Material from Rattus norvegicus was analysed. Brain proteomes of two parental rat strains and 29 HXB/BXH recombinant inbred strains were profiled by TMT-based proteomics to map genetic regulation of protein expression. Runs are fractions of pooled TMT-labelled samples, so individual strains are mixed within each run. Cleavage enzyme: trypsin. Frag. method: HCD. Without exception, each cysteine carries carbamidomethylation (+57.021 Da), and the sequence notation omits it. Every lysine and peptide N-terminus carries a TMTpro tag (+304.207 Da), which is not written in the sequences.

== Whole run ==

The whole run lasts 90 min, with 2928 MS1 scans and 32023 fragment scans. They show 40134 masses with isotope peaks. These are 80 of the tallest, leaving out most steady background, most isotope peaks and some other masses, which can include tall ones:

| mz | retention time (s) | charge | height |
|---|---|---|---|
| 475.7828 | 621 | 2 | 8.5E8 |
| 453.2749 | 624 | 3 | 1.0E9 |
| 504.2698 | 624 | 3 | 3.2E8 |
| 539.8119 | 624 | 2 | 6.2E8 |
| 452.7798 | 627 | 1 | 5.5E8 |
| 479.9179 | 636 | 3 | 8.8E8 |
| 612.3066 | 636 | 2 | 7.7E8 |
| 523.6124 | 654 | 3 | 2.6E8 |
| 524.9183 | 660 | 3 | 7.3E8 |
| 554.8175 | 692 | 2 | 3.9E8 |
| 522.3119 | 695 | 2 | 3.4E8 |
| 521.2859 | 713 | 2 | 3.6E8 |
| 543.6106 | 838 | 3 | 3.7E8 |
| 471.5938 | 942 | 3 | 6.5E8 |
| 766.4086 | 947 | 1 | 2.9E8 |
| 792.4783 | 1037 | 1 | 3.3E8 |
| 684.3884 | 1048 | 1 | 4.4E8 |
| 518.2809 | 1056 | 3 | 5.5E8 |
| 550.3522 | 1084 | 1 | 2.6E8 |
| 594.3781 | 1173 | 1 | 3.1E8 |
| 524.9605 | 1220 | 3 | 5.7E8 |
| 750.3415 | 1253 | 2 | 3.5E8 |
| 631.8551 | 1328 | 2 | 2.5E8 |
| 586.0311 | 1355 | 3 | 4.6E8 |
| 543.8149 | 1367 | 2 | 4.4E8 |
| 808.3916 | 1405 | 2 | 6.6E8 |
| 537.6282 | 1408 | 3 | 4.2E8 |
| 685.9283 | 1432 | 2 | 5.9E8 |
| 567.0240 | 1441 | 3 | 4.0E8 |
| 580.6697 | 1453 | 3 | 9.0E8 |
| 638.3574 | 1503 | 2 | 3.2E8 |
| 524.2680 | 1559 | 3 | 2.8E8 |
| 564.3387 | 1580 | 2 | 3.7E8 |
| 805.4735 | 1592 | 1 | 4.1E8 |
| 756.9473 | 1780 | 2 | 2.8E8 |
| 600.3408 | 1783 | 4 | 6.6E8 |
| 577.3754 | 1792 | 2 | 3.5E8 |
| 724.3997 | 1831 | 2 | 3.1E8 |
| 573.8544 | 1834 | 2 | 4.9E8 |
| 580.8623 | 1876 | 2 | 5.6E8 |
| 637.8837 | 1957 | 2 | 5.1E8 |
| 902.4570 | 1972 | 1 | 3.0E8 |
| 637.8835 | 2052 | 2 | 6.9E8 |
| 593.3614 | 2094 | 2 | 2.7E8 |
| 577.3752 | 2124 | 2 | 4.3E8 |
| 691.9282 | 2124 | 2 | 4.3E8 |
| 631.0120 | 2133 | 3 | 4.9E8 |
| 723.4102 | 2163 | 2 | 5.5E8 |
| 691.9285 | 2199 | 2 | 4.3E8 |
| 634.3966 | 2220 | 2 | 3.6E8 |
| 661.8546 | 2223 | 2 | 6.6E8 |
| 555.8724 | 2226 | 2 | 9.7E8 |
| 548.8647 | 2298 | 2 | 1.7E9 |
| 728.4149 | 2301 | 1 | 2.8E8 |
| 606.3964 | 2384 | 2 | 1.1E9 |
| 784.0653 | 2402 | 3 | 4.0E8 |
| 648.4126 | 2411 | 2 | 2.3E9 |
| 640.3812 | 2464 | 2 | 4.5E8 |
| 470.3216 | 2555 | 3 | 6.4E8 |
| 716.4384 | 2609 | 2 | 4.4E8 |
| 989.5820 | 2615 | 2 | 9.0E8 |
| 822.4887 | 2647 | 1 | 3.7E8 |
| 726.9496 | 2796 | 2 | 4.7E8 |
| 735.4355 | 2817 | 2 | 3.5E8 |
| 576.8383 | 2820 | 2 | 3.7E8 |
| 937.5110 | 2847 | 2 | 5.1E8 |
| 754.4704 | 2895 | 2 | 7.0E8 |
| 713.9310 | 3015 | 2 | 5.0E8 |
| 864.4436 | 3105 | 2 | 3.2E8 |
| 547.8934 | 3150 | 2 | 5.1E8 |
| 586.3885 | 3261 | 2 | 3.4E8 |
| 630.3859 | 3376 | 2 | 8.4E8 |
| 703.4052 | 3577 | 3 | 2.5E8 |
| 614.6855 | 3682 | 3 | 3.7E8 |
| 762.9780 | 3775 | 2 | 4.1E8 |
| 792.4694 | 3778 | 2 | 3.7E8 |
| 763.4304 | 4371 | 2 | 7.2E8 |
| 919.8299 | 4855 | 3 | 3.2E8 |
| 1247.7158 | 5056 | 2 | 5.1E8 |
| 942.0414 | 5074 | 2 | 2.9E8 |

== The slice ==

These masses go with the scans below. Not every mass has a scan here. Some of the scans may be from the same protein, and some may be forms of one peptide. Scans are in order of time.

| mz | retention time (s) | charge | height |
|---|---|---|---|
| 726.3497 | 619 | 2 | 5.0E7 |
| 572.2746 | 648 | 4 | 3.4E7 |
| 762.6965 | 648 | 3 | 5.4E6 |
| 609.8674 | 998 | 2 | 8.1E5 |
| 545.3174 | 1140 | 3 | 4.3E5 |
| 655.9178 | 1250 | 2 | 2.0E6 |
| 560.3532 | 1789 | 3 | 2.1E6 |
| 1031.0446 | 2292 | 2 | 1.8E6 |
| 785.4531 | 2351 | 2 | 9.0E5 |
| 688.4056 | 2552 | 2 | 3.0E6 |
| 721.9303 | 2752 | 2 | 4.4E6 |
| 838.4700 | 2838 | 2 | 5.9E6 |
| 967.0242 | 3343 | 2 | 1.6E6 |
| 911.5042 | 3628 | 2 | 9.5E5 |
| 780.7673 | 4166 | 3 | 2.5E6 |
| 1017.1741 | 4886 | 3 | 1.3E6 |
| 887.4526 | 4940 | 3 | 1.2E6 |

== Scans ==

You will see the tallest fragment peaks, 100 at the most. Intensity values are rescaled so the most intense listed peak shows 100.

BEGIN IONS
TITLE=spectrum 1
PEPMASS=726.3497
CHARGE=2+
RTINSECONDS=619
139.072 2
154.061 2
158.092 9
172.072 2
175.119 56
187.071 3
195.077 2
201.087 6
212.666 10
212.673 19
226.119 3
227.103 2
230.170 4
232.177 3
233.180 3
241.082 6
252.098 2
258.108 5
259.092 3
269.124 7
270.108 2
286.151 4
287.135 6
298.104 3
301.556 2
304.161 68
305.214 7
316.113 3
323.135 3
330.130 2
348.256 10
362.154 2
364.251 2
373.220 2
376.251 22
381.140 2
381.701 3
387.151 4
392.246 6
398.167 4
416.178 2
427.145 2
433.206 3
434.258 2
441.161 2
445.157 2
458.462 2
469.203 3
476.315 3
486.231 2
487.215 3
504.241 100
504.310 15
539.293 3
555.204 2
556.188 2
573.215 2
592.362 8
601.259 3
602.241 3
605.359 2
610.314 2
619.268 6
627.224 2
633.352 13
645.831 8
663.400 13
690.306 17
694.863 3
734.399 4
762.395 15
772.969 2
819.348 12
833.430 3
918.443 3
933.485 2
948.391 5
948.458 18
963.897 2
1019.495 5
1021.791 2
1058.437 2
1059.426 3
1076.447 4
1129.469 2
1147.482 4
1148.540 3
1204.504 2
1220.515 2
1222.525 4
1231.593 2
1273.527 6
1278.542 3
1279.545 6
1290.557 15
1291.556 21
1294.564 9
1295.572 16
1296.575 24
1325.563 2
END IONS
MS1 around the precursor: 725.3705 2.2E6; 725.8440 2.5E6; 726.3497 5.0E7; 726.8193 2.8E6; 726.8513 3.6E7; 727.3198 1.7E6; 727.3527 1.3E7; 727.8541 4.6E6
Suggested sequence: AQEEADAEER [0.99]
Annotation: 158.09 -> y1-NH3 | 175.12 -> y1 | 187.07 -> internal AD | 201.09 -> internal EA | 241.08 -> internal EE-H2O | 258.11 -> internal QE | 259.09 -> internal EE | 286.15 -> y2-H2O | 287.14 -> y2-NH3 | 298.10 -> internal EAD-H2O | 304.16 -> y2 | 305.21 -> intact tag | 316.11 -> internal EAD | 330.13 -> internal EEA | 348.26 -> a1 | 376.25 -> b1 | 387.15 -> internal QEE | 416.18 -> y3-NH3 | 433.21 -> y3 | 445.16 -> internal EEAD | 476.32 -> a2 | 486.23 -> y4-H2O | 487.22 -> y4-NH3 | 504.24 -> y4 | 504.31 -> b2 | 601.26 -> y5-H2O | 602.24 -> y5-NH3 | 605.36 -> a3 | 619.27 -> y5 | 633.35 -> b3 | 690.31 -> y6 | 734.40 -> a4 | 762.40 -> b4 | 819.35 -> y7 | 833.43 -> b5 | 948.39 -> y8 | 948.46 -> b6 | 1019.50 -> b7 | 1058.44 -> y9-H2O | 1059.43 -> y9-NH3 | 1076.45 -> y9 | 1148.54 -> b8

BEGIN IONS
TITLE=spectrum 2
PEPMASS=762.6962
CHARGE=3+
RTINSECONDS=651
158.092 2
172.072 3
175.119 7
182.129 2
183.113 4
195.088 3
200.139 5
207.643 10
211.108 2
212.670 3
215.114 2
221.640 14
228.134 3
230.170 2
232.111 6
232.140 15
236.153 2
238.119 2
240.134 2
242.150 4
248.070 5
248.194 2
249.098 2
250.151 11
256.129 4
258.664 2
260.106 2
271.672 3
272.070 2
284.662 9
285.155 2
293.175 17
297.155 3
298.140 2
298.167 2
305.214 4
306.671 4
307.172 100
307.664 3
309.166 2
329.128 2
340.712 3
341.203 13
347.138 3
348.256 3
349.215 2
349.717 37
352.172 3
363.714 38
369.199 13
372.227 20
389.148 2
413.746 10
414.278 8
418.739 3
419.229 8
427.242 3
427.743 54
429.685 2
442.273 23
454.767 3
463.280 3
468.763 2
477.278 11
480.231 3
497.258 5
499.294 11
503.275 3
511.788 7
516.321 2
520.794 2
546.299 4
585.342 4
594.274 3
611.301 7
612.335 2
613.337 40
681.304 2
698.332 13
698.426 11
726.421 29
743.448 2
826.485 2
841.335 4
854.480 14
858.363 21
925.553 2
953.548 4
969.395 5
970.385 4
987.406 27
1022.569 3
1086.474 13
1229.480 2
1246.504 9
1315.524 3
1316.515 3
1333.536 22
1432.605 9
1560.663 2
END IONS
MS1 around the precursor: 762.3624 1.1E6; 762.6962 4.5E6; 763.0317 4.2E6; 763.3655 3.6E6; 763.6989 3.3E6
Suggested sequence: HGNIQVSCVECSNQHGR [0.99]
Annotation: 158.09 -> y1-NH3 | 172.07 -> internal GN | 175.12 -> y1 | 195.09 -> internal HG | 200.14 -> internal NI-CO | 215.11 -> y2-NH3 | 221.64 -> b1^2+ | 228.13 -> internal NI | 232.11 -> internal CV-CO | 232.14 -> y2 | 242.15 -> internal IQ | 248.07 -> internal SC | 250.15 -> b2^2+ | 260.11 -> internal CV | 285.16 -> internal GNI | 298.17 -> b3-H2O^2+ | 305.21 -> intact tag | 307.17 -> b3^2+ | 329.13 -> internal VSC-H2O | 347.14 -> internal VSC | 352.17 -> y3-NH3 | 363.71 -> b4^2+ | 369.20 -> y3 | 389.15 -> internal CVE | 414.28 -> a1 | 418.74 -> b5-H2O^2+ | 419.23 -> b5-NH3^2+ | 427.74 -> b5^2+ | 429.69 -> y7^2+ | 442.27 -> b1 | 468.76 -> b6-NH3^2+ | 477.28 -> b6^2+ | 480.23 -> y4-NH3 | 497.26 -> y4 | 499.29 -> b2 | 511.79 -> b7-H2O^2+ | 520.79 -> b7^2+ | 585.34 -> a3 | 594.27 -> y5-NH3 | 611.30 -> y5 | 613.34 -> b3 | 681.30 -> y6-NH3 | 698.33 -> y6 | 698.43 -> a4 | 726.42 -> b4 | 826.49 -> a5 | 841.34 -> y7-NH3 | 854.48 -> b5 | 858.36 -> y7 | 925.55 -> a6 | 953.55 -> b6 | 969.40 -> y8-H2O | 970.39 -> y8-NH3 | 987.41 -> y8 | 1022.57 -> b7-H2O | 1086.47 -> y9 | 1229.48 -> y10-NH3 | 1246.50 -> y10 | 1315.52 -> y11-H2O | 1316.52 -> y11-NH3 | 1333.54 -> y11 | 1432.61 -> y12 | 1560.66 -> y13

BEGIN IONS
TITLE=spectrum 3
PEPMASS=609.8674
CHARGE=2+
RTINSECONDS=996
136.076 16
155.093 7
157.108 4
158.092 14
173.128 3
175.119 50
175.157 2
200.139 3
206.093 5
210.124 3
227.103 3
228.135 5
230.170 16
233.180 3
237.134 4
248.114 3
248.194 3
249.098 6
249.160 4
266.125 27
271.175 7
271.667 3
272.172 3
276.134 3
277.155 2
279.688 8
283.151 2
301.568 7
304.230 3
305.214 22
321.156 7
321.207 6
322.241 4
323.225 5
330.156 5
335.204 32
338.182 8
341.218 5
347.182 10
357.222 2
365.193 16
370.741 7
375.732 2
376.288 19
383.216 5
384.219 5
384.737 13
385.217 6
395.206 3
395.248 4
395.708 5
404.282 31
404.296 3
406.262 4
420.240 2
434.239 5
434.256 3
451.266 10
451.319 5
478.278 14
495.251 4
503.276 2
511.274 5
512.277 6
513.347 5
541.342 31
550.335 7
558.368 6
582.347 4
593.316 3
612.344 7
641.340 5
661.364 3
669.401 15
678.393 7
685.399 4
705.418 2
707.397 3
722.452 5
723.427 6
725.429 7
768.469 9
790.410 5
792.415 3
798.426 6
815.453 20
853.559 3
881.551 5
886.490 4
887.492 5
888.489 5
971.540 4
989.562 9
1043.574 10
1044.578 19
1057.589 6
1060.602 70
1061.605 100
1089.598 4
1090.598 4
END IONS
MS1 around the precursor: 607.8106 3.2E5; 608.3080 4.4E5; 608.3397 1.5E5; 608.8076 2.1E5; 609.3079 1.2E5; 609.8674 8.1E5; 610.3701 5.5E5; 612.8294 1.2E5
Suggested sequence: VHQVLYR [0.99]
Annotation: 136.08 -> immonium Y | 157.11 -> y1-H2O | 158.09 -> y1-NH3 | 175.12 -> y1 | 305.21 -> intact tag | 321.16 -> y2-NH3 | 338.18 -> y2 | 341.22 -> internal QVL | 365.19 -> internal HQV | 375.73 -> b4-H2O^2+ | 376.29 -> a1 | 384.74 -> b4^2+ | 404.28 -> b1 | 434.24 -> y3-NH3 | 451.27 -> y3 | 478.28 -> internal HQVL | 513.35 -> a2 | 541.34 -> b2 | 550.34 -> y4 | 661.36 -> y5-NH3 | 669.40 -> b3 | 678.39 -> y5 | 768.47 -> b4 | 798.43 -> y6-NH3 | 815.45 -> y6 | 853.56 -> a5 | 881.55 -> b5

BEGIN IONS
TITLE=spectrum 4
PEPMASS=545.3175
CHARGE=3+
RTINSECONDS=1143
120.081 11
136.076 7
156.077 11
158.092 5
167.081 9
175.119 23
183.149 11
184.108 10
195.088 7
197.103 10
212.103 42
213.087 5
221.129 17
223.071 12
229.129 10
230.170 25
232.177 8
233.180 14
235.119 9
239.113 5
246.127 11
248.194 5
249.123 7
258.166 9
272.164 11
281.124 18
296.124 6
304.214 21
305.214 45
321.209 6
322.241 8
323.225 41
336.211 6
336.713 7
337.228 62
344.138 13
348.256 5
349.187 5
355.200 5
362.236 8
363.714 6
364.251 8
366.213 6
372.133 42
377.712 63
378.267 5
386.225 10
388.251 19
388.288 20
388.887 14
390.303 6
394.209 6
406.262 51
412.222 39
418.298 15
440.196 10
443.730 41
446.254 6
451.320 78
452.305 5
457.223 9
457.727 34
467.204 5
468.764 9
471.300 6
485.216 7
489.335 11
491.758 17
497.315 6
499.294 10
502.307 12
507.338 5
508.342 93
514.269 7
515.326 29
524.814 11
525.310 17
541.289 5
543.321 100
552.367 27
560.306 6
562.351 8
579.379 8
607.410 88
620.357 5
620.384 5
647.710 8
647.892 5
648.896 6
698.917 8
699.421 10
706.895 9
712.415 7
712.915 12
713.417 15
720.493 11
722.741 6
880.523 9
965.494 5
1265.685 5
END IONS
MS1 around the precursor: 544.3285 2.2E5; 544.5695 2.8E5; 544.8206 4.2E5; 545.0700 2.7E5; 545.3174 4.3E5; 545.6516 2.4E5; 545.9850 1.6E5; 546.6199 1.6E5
Suggested sequence: THPNCIVGK [0.99]
Annotation: 272.16 -> b2^2+ | 305.21 -> intact tag | 372.13 -> internal PNC | 377.71 -> b4^2+ | 378.27 -> a1 | 406.26 -> b1 | 451.32 -> y1 | 457.73 -> b5^2+ | 485.22 -> internal PNCI | 508.34 -> y2 | 514.27 -> b6^2+ | 515.33 -> a2 | 525.31 -> b2-H2O | 543.32 -> b2 | 607.41 -> y3 | 720.49 -> y4 | 880.52 -> y5

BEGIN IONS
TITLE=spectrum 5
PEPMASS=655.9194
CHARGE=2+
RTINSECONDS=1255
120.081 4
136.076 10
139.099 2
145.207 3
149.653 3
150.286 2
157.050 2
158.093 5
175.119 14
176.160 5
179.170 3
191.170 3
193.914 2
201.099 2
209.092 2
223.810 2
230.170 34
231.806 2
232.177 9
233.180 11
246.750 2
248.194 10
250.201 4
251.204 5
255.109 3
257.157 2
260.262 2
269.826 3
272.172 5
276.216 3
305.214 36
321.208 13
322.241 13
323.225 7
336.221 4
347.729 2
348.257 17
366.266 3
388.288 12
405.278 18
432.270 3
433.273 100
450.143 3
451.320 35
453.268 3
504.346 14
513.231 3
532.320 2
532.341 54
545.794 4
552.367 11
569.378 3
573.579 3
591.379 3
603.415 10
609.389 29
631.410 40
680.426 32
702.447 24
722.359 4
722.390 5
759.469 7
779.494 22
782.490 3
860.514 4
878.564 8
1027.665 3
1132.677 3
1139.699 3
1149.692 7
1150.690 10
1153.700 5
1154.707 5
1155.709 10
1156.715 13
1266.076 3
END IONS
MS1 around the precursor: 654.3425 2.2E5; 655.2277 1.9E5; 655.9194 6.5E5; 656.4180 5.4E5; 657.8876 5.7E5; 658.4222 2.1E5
Suggested sequence: QVVAGTK [0.99]
Annotation: 305.21 -> intact tag | 405.28 -> a1 | 433.27 -> b1 | 451.32 -> y1 | 504.35 -> a2 | 532.34 -> b2 | 552.37 -> y2 | 591.38 -> y3-H2O | 603.42 -> a3 | 609.39 -> y3 | 631.41 -> b3 | 680.43 -> y4 | 702.45 -> b4 | 759.47 -> b5 | 779.49 -> y5 | 860.51 -> b6 | 878.56 -> y6

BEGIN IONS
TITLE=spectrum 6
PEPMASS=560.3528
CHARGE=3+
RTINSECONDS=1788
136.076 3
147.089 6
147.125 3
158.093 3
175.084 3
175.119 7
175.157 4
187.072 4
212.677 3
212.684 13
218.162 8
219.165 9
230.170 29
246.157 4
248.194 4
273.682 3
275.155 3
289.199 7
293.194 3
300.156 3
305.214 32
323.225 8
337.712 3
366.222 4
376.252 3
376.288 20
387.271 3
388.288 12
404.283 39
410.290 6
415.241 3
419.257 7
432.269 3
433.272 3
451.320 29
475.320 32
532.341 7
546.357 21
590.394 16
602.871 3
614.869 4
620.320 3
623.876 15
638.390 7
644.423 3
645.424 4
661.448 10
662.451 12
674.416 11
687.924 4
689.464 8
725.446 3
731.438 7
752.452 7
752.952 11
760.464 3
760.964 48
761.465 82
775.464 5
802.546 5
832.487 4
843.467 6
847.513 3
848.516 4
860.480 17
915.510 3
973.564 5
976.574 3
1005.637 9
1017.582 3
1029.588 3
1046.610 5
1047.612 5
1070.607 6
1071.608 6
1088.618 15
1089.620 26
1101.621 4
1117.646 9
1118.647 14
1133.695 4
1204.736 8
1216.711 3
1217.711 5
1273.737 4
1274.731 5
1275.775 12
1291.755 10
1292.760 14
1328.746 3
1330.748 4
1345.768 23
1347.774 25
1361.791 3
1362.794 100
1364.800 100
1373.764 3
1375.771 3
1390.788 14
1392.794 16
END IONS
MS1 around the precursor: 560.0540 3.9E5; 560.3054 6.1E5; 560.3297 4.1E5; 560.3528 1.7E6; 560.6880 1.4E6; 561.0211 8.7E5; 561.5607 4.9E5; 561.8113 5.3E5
Suggested sequence: VAAQGELVRK [0.99]
Annotation: 300.16 -> internal GEL | 305.21 -> intact tag | 376.29 -> a1 | 404.28 -> b1 | 410.29 -> y4^2+ | 451.32 -> y1 | 475.32 -> b2 | 546.36 -> b3 | 590.39 -> y2-NH3 | 602.87 -> y8^2+ | 614.87 -> b9^2+ | 638.39 -> y9^2+ | 674.42 -> b4 | 689.46 -> y3-NH3 | 731.44 -> b5 | 802.55 -> y4-NH3 | 832.49 -> a6 | 860.48 -> b6 | 973.56 -> b7 | 1005.64 -> y6 | 1133.70 -> y7 | 1204.74 -> y8 | 1275.78 -> y9

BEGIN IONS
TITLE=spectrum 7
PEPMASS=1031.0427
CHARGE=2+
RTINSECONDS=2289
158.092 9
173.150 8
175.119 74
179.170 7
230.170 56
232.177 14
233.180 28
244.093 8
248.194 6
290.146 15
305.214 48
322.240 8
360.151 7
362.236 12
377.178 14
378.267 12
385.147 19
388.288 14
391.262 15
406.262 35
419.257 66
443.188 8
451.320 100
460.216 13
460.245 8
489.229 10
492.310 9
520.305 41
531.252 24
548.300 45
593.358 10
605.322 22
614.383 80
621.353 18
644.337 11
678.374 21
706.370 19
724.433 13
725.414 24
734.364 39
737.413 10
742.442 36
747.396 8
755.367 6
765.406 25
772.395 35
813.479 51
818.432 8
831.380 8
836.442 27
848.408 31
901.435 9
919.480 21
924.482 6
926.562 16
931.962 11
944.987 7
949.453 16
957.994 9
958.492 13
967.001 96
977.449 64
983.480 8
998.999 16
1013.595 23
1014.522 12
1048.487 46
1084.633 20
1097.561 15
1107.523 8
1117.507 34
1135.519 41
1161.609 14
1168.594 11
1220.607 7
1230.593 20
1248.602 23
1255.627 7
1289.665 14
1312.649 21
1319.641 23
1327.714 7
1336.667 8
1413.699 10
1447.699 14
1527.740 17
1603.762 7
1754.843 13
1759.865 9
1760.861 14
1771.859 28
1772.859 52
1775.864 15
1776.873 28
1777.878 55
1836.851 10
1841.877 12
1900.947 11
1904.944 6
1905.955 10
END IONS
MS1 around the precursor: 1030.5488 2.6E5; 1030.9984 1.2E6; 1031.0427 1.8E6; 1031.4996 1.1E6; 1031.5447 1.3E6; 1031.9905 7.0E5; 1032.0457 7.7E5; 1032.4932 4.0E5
Suggested sequence: NEGENEASLAQYK [0.99]
Annotation: 244.09 -> internal EN | 305.21 -> intact tag | 391.26 -> a1 | 419.26 -> b1 | 451.32 -> y1 | 520.31 -> a2 | 548.30 -> b2 | 605.32 -> b3 | 614.38 -> y2 | 706.37 -> a4 | 724.43 -> y3-H2O | 725.41 -> y3-NH3 | 734.36 -> b4 | 742.44 -> y3 | 813.48 -> y4 | 831.38 -> b5-NH3 | 848.41 -> b5 | 926.56 -> y5 | 949.45 -> a6 | 977.45 -> b6 | 1013.60 -> y6 | 1048.49 -> b7 | 1084.63 -> y7 | 1107.52 -> a8 | 1117.51 -> b8-H2O | 1135.52 -> b8 | 1220.61 -> a9 | 1230.59 -> b9-H2O | 1248.60 -> b9 | 1319.64 -> b10 | 1327.71 -> y9 | 1447.70 -> b11

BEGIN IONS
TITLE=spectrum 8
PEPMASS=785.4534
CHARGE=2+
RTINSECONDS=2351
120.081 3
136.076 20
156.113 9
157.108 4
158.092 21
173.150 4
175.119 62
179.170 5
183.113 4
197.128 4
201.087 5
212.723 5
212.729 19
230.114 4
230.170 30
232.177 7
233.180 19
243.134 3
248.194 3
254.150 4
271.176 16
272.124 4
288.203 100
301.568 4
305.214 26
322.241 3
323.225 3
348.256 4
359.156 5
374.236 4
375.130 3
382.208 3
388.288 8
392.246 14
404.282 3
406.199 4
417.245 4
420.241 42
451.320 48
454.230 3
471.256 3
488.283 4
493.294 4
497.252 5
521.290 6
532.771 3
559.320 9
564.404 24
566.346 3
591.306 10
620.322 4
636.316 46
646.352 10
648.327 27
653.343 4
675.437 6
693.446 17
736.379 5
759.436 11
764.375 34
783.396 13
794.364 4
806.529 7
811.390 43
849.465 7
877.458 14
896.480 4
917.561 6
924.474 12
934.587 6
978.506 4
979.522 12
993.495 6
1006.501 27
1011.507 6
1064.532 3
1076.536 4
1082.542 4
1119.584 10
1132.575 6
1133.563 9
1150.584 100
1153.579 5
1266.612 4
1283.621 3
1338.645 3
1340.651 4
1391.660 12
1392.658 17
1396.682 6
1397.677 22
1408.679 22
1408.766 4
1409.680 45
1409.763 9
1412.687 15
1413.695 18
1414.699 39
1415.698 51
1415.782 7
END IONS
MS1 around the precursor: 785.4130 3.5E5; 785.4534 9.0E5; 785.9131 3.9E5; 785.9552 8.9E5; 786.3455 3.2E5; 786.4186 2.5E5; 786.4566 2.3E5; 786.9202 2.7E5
Suggested sequence: SEDQIELK [0.99]
Annotation: 305.21 -> intact tag | 392.25 -> b1 | 451.32 -> y1 | 493.29 -> a2 | 521.29 -> b2 | 564.40 -> y2 | 636.32 -> b3 | 675.44 -> y3-H2O | 693.45 -> y3 | 736.38 -> a4 | 764.38 -> b4 | 806.53 -> y4 | 849.47 -> a5 | 877.46 -> b5 | 917.56 -> y5-NH3 | 934.59 -> y5 | 978.51 -> a6 | 1006.50 -> b6 | 1119.58 -> b7
Apparently also in the isolation window: DGNGYISAAELR/2 at m/z 785.41, with 175.12 -> y1 | 288.20 -> y2 | 417.25 -> y3 | 488.28 -> y4 | 559.32 -> y5 | 591.31 -> b3 | 646.35 -> y6 | 648.33 -> b4 | 759.44 -> y7 | 811.39 -> b5 | 924.47 -> b6 | 979.52 -> y9 | 1011.51 -> b7 | 1082.54 -> b8 | 1150.58 -> y11 | 1153.58 -> b9

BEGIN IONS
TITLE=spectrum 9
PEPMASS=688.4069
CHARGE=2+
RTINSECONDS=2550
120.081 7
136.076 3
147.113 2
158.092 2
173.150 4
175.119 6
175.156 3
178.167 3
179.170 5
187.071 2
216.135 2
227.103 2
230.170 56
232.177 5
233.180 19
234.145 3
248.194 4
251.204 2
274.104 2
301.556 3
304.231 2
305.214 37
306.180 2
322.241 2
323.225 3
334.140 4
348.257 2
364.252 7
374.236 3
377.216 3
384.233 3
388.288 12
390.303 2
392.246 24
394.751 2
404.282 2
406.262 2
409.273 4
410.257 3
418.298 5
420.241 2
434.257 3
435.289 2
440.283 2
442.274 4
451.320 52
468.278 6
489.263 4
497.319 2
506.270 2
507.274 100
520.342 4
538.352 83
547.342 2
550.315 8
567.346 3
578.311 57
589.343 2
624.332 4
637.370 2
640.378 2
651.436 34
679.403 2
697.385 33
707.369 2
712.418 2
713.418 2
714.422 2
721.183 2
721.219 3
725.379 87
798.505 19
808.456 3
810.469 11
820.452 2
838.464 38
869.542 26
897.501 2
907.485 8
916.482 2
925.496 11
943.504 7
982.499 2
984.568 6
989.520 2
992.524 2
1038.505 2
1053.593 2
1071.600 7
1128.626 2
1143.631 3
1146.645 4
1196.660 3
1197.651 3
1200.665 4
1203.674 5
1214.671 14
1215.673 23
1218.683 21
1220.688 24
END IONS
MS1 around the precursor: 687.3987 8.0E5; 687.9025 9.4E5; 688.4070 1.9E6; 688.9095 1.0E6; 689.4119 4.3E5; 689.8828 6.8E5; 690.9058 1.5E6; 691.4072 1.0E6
Suggested sequence: SDAFLSK [0.99]
Annotation: 120.08 -> immonium F | 187.07 -> internal DA | 305.21 -> intact tag | 334.14 -> internal DAF | 364.25 -> a1 | 392.25 -> b1 | 451.32 -> y1 | 489.26 -> b2-H2O | 507.27 -> b2 | 520.34 -> y2-H2O | 538.35 -> y2 | 550.32 -> a3 | 578.31 -> b3 | 651.44 -> y3 | 679.40 -> p-H2O^2+ | 697.39 -> a4 | 707.37 -> b4-H2O | 725.38 -> b4 | 798.51 -> y4 | 810.47 -> a5 | 820.45 -> b5-H2O | 838.46 -> b5 | 869.54 -> y5 | 897.50 -> a6 | 907.49 -> b6-H2O | 925.50 -> b6 | 984.57 -> y6

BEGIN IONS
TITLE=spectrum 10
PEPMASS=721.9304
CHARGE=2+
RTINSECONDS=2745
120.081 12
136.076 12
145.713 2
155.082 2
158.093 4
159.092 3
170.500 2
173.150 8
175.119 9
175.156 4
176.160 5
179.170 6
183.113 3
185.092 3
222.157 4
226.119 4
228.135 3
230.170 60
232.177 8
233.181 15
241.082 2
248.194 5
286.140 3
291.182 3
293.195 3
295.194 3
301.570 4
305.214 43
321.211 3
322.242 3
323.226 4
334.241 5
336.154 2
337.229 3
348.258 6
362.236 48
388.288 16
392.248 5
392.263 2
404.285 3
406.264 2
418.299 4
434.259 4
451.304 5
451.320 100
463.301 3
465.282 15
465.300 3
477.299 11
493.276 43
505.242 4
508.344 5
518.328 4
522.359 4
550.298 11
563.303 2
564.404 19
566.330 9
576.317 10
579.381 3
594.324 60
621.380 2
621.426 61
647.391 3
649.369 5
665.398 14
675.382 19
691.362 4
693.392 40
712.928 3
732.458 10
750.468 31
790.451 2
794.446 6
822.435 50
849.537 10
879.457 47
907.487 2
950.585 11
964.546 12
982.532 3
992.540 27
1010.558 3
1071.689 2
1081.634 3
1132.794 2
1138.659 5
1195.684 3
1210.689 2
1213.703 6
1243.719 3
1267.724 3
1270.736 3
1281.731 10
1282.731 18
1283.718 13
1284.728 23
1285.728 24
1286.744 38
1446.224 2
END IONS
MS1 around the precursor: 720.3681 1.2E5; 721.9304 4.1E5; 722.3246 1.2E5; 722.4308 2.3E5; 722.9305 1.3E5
Suggested sequence: GMTVEGLK [0.99]
Annotation: 286.14 -> internal VEG | 305.21 -> intact tag | 334.24 -> a1 | 362.24 -> b1 | 451.32 -> y1 | 465.28 -> a2 | 493.28 -> b2 | 564.40 -> y2 | 566.33 -> a3 | 576.32 -> b3-H2O | 594.32 -> b3 | 621.43 -> y3 | 665.40 -> a4 | 675.38 -> b4-H2O | 693.39 -> b4 | 712.93 -> p-H2O^2+ | 732.46 -> y4-H2O | 750.47 -> y4 | 822.44 -> b5 | 849.54 -> y5 | 879.46 -> b6 | 950.59 -> y6 | 964.55 -> a7 | 992.54 -> b7 | 1081.63 -> y7

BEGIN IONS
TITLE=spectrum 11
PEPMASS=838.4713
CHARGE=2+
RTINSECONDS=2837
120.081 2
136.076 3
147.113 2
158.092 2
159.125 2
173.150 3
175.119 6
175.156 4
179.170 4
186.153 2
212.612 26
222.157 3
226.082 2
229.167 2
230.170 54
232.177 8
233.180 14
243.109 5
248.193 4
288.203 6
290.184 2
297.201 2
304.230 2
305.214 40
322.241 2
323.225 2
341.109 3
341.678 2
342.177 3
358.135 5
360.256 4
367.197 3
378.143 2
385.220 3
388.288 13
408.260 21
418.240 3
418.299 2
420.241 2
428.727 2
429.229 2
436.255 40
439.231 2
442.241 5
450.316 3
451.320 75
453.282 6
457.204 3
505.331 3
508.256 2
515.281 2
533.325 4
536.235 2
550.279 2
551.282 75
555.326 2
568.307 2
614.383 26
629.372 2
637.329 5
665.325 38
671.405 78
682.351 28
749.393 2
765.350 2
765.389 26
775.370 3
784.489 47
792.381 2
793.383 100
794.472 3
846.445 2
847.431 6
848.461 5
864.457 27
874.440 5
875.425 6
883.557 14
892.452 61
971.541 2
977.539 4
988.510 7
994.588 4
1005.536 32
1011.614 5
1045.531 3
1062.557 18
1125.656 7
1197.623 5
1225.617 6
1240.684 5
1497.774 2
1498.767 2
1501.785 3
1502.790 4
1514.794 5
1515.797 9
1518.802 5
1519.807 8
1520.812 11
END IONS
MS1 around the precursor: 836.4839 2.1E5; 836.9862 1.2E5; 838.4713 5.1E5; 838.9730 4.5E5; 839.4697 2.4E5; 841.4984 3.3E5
Suggested sequence: MDNQVLGYK [0.99]
Annotation: 136.08 -> immonium Y | 243.11 -> internal NQ | 305.21 -> intact tag | 342.18 -> internal NQV | 358.14 -> internal DNQ | 408.26 -> a1 | 436.26 -> b1 | 451.32 -> y1 | 457.20 -> internal DNQV | 551.28 -> b2 | 614.38 -> y2 | 637.33 -> a3 | 665.33 -> b3 | 671.41 -> y3 | 765.39 -> a4 | 775.37 -> b4-H2O | 784.49 -> y4 | 793.38 -> b4 | 864.46 -> a5 | 874.44 -> b5-H2O | 875.43 -> b5-NH3 | 883.56 -> y5 | 892.45 -> b5 | 977.54 -> a6 | 988.51 -> b6-NH3 | 994.59 -> y6-NH3 | 1005.54 -> b6 | 1011.61 -> y6 | 1045.53 -> b7-NH3 | 1062.56 -> b7 | 1125.66 -> y7 | 1197.62 -> a8 | 1225.62 -> b8 | 1240.68 -> y8

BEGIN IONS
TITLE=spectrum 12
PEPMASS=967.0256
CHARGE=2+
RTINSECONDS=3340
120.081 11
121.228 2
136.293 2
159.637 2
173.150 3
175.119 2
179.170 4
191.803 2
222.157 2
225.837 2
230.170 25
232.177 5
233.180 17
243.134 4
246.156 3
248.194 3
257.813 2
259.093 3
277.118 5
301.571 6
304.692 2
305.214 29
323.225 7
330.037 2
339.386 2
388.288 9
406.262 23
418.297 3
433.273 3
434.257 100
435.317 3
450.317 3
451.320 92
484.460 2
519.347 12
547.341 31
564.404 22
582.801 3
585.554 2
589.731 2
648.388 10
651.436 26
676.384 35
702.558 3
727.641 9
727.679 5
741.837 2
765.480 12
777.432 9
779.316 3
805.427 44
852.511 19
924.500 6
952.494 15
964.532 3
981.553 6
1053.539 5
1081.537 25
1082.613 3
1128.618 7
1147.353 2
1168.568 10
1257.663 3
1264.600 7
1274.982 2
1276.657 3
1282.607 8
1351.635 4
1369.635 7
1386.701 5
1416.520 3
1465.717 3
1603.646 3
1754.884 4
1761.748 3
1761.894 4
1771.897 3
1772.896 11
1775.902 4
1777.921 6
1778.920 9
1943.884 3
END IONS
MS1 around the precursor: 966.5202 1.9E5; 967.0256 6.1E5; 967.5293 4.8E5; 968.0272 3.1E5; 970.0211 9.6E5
Suggested sequence: EIEEFESNSLK [0.99]
Annotation: 120.08 -> immonium F | 243.13 -> internal IE | 259.09 -> internal EE | 277.12 -> internal EF | 305.21 -> intact tag | 406.26 -> a1 | 434.26 -> b1 | 451.32 -> y1 | 519.35 -> a2 | 547.34 -> b2 | 564.40 -> y2 | 648.39 -> a3 | 651.44 -> y3 | 676.38 -> b3 | 765.48 -> y4 | 777.43 -> a4 | 805.43 -> b4 | 852.51 -> y5 | 924.50 -> a5 | 952.49 -> b5 | 964.53 -> y6-NH3 | 981.55 -> y6 | 1053.54 -> a6 | 1081.54 -> b6 | 1128.62 -> y7 | 1168.57 -> b7 | 1257.66 -> y8 | 1264.60 -> b8-H2O | 1282.61 -> b8 | 1351.64 -> b9-H2O | 1369.64 -> b9 | 1386.70 -> y9

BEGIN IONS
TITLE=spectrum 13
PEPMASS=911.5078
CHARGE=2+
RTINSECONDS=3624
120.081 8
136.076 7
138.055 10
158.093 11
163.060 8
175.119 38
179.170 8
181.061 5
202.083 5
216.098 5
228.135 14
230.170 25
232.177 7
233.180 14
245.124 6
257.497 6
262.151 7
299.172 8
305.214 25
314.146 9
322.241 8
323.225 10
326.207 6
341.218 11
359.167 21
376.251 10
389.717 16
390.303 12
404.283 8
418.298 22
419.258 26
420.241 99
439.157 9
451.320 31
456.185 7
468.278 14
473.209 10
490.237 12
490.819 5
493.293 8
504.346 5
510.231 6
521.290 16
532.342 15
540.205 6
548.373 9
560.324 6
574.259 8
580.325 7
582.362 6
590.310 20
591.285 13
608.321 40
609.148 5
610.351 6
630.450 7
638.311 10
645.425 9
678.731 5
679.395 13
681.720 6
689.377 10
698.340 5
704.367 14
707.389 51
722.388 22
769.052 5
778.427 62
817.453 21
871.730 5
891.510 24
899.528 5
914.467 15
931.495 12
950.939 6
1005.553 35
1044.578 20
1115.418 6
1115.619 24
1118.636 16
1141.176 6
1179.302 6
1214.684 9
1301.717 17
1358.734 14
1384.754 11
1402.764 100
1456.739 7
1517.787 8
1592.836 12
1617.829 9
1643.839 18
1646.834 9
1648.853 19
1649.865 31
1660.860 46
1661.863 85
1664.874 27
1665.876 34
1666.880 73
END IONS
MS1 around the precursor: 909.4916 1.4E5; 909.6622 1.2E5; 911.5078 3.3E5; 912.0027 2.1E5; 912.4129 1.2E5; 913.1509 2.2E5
Suggested sequence: DTSVALNLITNNSR [0.99]
Annotation: 158.09 -> y1-NH3 | 175.12 -> y1 | 202.08 -> internal NS | 216.10 -> internal TN | 228.14 -> internal LN | 245.12 -> y2-NH3 | 262.15 -> y2 | 299.17 -> internal ALN | 305.21 -> intact tag | 341.22 -> internal LNL | 359.17 -> y3-NH3 | 420.24 -> b1 | 473.21 -> y4-NH3 | 490.24 -> y4 | 493.29 -> a2 | 521.29 -> b2 | 574.26 -> y5-NH3 | 580.33 -> a3 | 590.31 -> b3-H2O | 591.29 -> y5 | 608.32 -> b3 | 679.40 -> a4 | 689.38 -> b4-H2O | 704.37 -> y6 | 707.39 -> b4 | 778.43 -> b5 | 817.45 -> y7 | 891.51 -> b6 | 914.47 -> y8-NH3 | 931.50 -> y8 | 1005.55 -> b7 | 1044.58 -> y9 | 1115.62 -> y10 | 1118.64 -> b8 | 1214.68 -> y11 | 1301.72 -> y12 | 1384.75 -> y13-H2O | 1402.76 -> y13

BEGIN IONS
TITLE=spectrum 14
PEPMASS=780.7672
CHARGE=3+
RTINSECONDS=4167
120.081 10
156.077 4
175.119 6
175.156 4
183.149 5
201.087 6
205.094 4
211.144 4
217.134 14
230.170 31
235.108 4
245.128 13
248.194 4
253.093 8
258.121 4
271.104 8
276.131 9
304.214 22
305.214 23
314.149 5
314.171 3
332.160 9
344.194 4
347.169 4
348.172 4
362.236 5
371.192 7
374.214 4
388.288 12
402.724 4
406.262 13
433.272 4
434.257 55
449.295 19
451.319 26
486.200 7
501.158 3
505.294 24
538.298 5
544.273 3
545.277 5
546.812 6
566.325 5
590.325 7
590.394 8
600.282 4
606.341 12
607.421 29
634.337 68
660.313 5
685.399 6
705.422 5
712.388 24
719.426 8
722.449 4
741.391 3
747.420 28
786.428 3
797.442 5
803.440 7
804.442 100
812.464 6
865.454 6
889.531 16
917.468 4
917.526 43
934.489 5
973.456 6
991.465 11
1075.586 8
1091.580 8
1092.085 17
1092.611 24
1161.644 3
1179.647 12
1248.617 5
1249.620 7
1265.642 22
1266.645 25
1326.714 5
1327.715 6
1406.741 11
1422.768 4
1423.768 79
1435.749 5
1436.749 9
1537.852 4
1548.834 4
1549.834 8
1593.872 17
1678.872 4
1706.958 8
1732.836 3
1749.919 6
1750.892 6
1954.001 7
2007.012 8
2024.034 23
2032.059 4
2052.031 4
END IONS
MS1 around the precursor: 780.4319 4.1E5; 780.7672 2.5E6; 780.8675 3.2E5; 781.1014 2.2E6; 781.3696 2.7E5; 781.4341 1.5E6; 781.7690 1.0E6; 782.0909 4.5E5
Suggested sequence: EAELGLPFSPLCDRK [0.99]
Annotation: 120.08 -> immonium F | 183.15 -> internal LP-CO | 201.09 -> internal AE | 211.14 -> internal LP | 217.13 -> internal PF-CO | 235.11 -> internal FS | 245.13 -> internal PF | 304.21 -> y2^2+ | 305.21 -> intact tag | 314.15 -> internal PFS-H2O | 314.17 -> internal AEL | 332.16 -> internal PFS | 371.19 -> internal AELG | 406.26 -> a1 | 434.26 -> b1 | 451.32 -> y1 | 486.20 -> internal PLCD | 505.29 -> b2 | 538.30 -> y6-NH3^2+ | 546.81 -> y6^2+ | 590.33 -> y7^2+ | 590.39 -> y2-NH3 | 606.34 -> a3 | 607.42 -> y2 | 634.34 -> b3 | 705.42 -> y3-NH3 | 712.39 -> y9^2+ | 719.43 -> a4 | 722.45 -> y3 | 747.42 -> b4 | 786.43 -> b5-H2O | 797.44 -> y11^2+ | 804.44 -> b5 | 865.45 -> y4-NH3 | 889.53 -> a6 | 917.53 -> b6 | 1075.59 -> y6-NH3 | 1092.61 -> y6 | 1161.64 -> b8 | 1179.65 -> y7 | 1326.71 -> y8 | 1327.72 -> b10-H2O | 1406.74 -> y9-NH3 | 1423.77 -> y9 | 1593.87 -> y11 | 1706.96 -> y12

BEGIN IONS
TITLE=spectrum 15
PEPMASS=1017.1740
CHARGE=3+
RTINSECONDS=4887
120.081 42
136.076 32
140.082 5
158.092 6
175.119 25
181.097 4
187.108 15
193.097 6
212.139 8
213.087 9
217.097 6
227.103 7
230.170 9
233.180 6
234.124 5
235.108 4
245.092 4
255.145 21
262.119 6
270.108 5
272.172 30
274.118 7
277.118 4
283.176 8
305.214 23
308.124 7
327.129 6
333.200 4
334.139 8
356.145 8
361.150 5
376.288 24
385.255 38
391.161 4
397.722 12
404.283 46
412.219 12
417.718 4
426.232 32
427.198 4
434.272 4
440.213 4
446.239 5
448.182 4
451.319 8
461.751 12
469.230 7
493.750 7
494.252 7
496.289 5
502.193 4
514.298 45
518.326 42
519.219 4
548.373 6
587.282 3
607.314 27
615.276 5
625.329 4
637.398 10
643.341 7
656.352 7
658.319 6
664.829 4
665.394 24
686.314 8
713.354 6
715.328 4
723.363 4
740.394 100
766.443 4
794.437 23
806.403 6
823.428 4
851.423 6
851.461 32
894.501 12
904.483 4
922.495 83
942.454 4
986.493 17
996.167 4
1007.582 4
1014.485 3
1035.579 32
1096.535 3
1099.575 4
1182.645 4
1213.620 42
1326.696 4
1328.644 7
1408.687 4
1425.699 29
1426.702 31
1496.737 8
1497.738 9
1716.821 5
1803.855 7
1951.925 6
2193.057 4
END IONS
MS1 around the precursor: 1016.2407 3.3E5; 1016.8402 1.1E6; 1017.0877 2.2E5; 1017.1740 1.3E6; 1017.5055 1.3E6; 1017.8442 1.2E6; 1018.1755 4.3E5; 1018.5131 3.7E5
Suggested sequence: VNFEGALFSGYAPDGGLYM[Oxidation]PEELPR [0.99]
Annotation: 120.08 -> immonium F | 136.08 -> immonium Y | 158.09 -> y1-NH3 | 175.12 -> y1 | 213.09 -> internal PD | 217.10 -> internal FS-H2O | 227.10 -> internal PE | 234.12 -> internal NF-CO | 235.11 -> internal FS | 255.15 -> y2-NH3 | 262.12 -> internal NF | 270.11 -> internal PDG | 272.17 -> y2 | 277.12 -> internal FE | 305.21 -> intact tag | 308.12 -> internal SGY | 327.13 -> internal PDGG | 334.14 -> internal FEG | 356.15 -> internal PEE | 376.29 -> a1 | 385.26 -> y3 | 391.16 -> internal NFE | 404.28 -> b1 | 440.21 -> internal PDGGL | 448.18 -> internal NFEG | 469.23 -> internal PEEL | 496.29 -> y4-H2O | 514.30 -> y4 | 518.33 -> b2 | 625.33 -> y5-H2O | 637.40 -> a3 | 643.34 -> y5 | 665.39 -> b3 | 723.36 -> y6-NH3 | 740.39 -> y6 | 766.44 -> a4 | 794.44 -> b4 | 823.43 -> y7-CH4SO | 851.46 -> b5 | 894.50 -> a6 | 904.48 -> b6-H2O | 922.50 -> b6 | 986.49 -> y8-CH4SO | 1007.58 -> a7 | 1035.58 -> b7 | 1099.58 -> y9-CH4SO | 1182.65 -> b8 | 1213.62 -> y11-CH4SO | 1326.70 -> b10 | 1328.64 -> y12-CH4SO | 1425.70 -> y13-CH4SO | 1426.70 -> y13-CH4SO isotope | 1496.74 -> y14-CH4SO | 1497.74 -> y14-CH4SO isotope | 1716.82 -> y16-CH4SO | 1803.86 -> y17-CH4SO

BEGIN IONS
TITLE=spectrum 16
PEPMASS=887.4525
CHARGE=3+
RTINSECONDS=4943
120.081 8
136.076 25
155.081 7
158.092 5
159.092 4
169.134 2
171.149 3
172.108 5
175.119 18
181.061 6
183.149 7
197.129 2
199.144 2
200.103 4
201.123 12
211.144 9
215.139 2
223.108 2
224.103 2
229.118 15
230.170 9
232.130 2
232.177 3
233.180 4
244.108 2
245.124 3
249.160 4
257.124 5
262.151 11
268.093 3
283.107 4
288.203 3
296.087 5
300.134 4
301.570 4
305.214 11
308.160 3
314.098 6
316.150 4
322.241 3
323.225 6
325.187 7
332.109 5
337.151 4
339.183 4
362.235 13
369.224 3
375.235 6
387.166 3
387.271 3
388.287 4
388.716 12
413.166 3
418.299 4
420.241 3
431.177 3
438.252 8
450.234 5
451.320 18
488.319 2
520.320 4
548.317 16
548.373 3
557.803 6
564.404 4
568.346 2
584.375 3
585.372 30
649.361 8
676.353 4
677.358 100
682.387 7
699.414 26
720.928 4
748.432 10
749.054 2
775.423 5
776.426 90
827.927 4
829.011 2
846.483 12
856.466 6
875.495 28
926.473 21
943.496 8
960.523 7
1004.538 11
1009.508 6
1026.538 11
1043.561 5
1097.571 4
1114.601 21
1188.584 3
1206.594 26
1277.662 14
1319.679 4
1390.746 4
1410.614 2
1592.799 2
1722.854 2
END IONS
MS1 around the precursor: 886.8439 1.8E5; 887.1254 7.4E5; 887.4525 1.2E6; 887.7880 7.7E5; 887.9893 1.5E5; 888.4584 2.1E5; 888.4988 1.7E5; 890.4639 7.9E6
Suggested sequence: GWEVVESDLYAM[Oxidation]NFNPLISR [0.99]
Annotation: 120.08 -> immonium F | 136.08 -> immonium Y | 158.09 -> y1-NH3 | 159.09 -> immonium W | 171.15 -> internal VV-CO | 175.12 -> y1 | 183.15 -> internal PL-CO | 199.14 -> internal VV | 201.12 -> internal IS | 211.14 -> internal PL | 229.12 -> internal EV | 245.12 -> y2-NH3 | 262.15 -> y2 | 305.21 -> intact tag | 314.10 -> internal ESD-H2O | 316.15 -> internal VES | 325.19 -> internal NPL | 332.11 -> internal ESD | 362.24 -> b1 | 375.24 -> y3 | 431.18 -> internal VESD | 488.32 -> y4 | 520.32 -> a2 | 548.32 -> b2 | 568.35 -> y5-NH3 | 585.37 -> y5 | 649.36 -> a3 | 677.36 -> b3 | 682.39 -> y6-NH3 | 699.41 -> y6 | 748.43 -> a4 | 776.43 -> b4 | 846.48 -> y7 | 875.50 -> b5 | 943.50 -> y8-NH3 | 960.52 -> y8 | 1004.54 -> b6 | 1043.56 -> y9-CH4SO | 1114.60 -> y10-CH4SO | 1188.58 -> b8-H2O | 1206.59 -> b8 | 1277.66 -> y11-CH4SO | 1319.68 -> b9 | 1390.75 -> y12-CH4SO | 1592.80 -> y14-CH4SO

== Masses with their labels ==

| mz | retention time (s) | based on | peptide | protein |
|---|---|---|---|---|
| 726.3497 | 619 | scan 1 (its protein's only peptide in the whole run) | AQEEADAEER | Vgf (rests on one peptide) |
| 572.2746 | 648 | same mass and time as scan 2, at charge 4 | HGNIQVSCVECSNQHGR | Dmxl2 |
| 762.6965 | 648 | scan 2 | HGNIQVSCVECSNQHGR | Dmxl2 |
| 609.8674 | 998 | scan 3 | VHQVLYR | Tst |
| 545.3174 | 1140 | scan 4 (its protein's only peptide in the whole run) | THPNCIVGK | Pikfyve (rests on one peptide) |
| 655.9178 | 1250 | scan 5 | QVVAGTK | T-kininogen 2 (P08932) (or a close relative) |
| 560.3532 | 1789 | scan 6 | VAAQGELVRK | Eprs1 |
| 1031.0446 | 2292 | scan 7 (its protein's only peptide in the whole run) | NEGENEASLAQYK | Mrps35 (rests on one peptide) |
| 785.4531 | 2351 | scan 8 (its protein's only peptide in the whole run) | SEDQIELK | Rprd2 (rests on one peptide) |
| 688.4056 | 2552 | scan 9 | SDAFLSK | Dmxl2 |
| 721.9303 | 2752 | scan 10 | GMTVEGLK | Eprs1 |
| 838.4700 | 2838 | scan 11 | MDNQVLGYK | Dmtn |
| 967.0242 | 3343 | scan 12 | EIEEFESNSLK | Pde1c |
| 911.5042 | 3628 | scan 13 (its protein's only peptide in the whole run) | DTSVALNLITNNSR | Prkn (rests on one peptide) |
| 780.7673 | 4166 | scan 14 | EAELGLPFSPLCDRK | Pde1c |
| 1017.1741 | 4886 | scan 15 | VNFEGALFSGYAPDGGLYM[Oxidation]PEELPR | Thnsl2 |
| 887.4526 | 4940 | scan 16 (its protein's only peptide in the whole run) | GWEVVESDLYAM[Oxidation]NFNPLISR | Nqo1 (rests on one peptide) |

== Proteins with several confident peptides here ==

- Scans 2 and 9: 2 peptides of Dmx-like 2 (Dmxl2, A0A8I5ZMW1). These scans cover residues 55-71 and 1153-1159 of its 3035 residues.
- Scans 6 and 10: 2 peptides of Bifunctional glutamate/proline--tRNA ligase (Eprs1, A0A8I6GJ92). These scans cover residues 465-472 and 837-846 of its 1519 residues.
- Scans 12 and 14: 2 peptides of Phosphodiesterase (Pde1c, A0A8I6AMU0). These scans cover residues 7-17 and 405-419 of its 768 residues.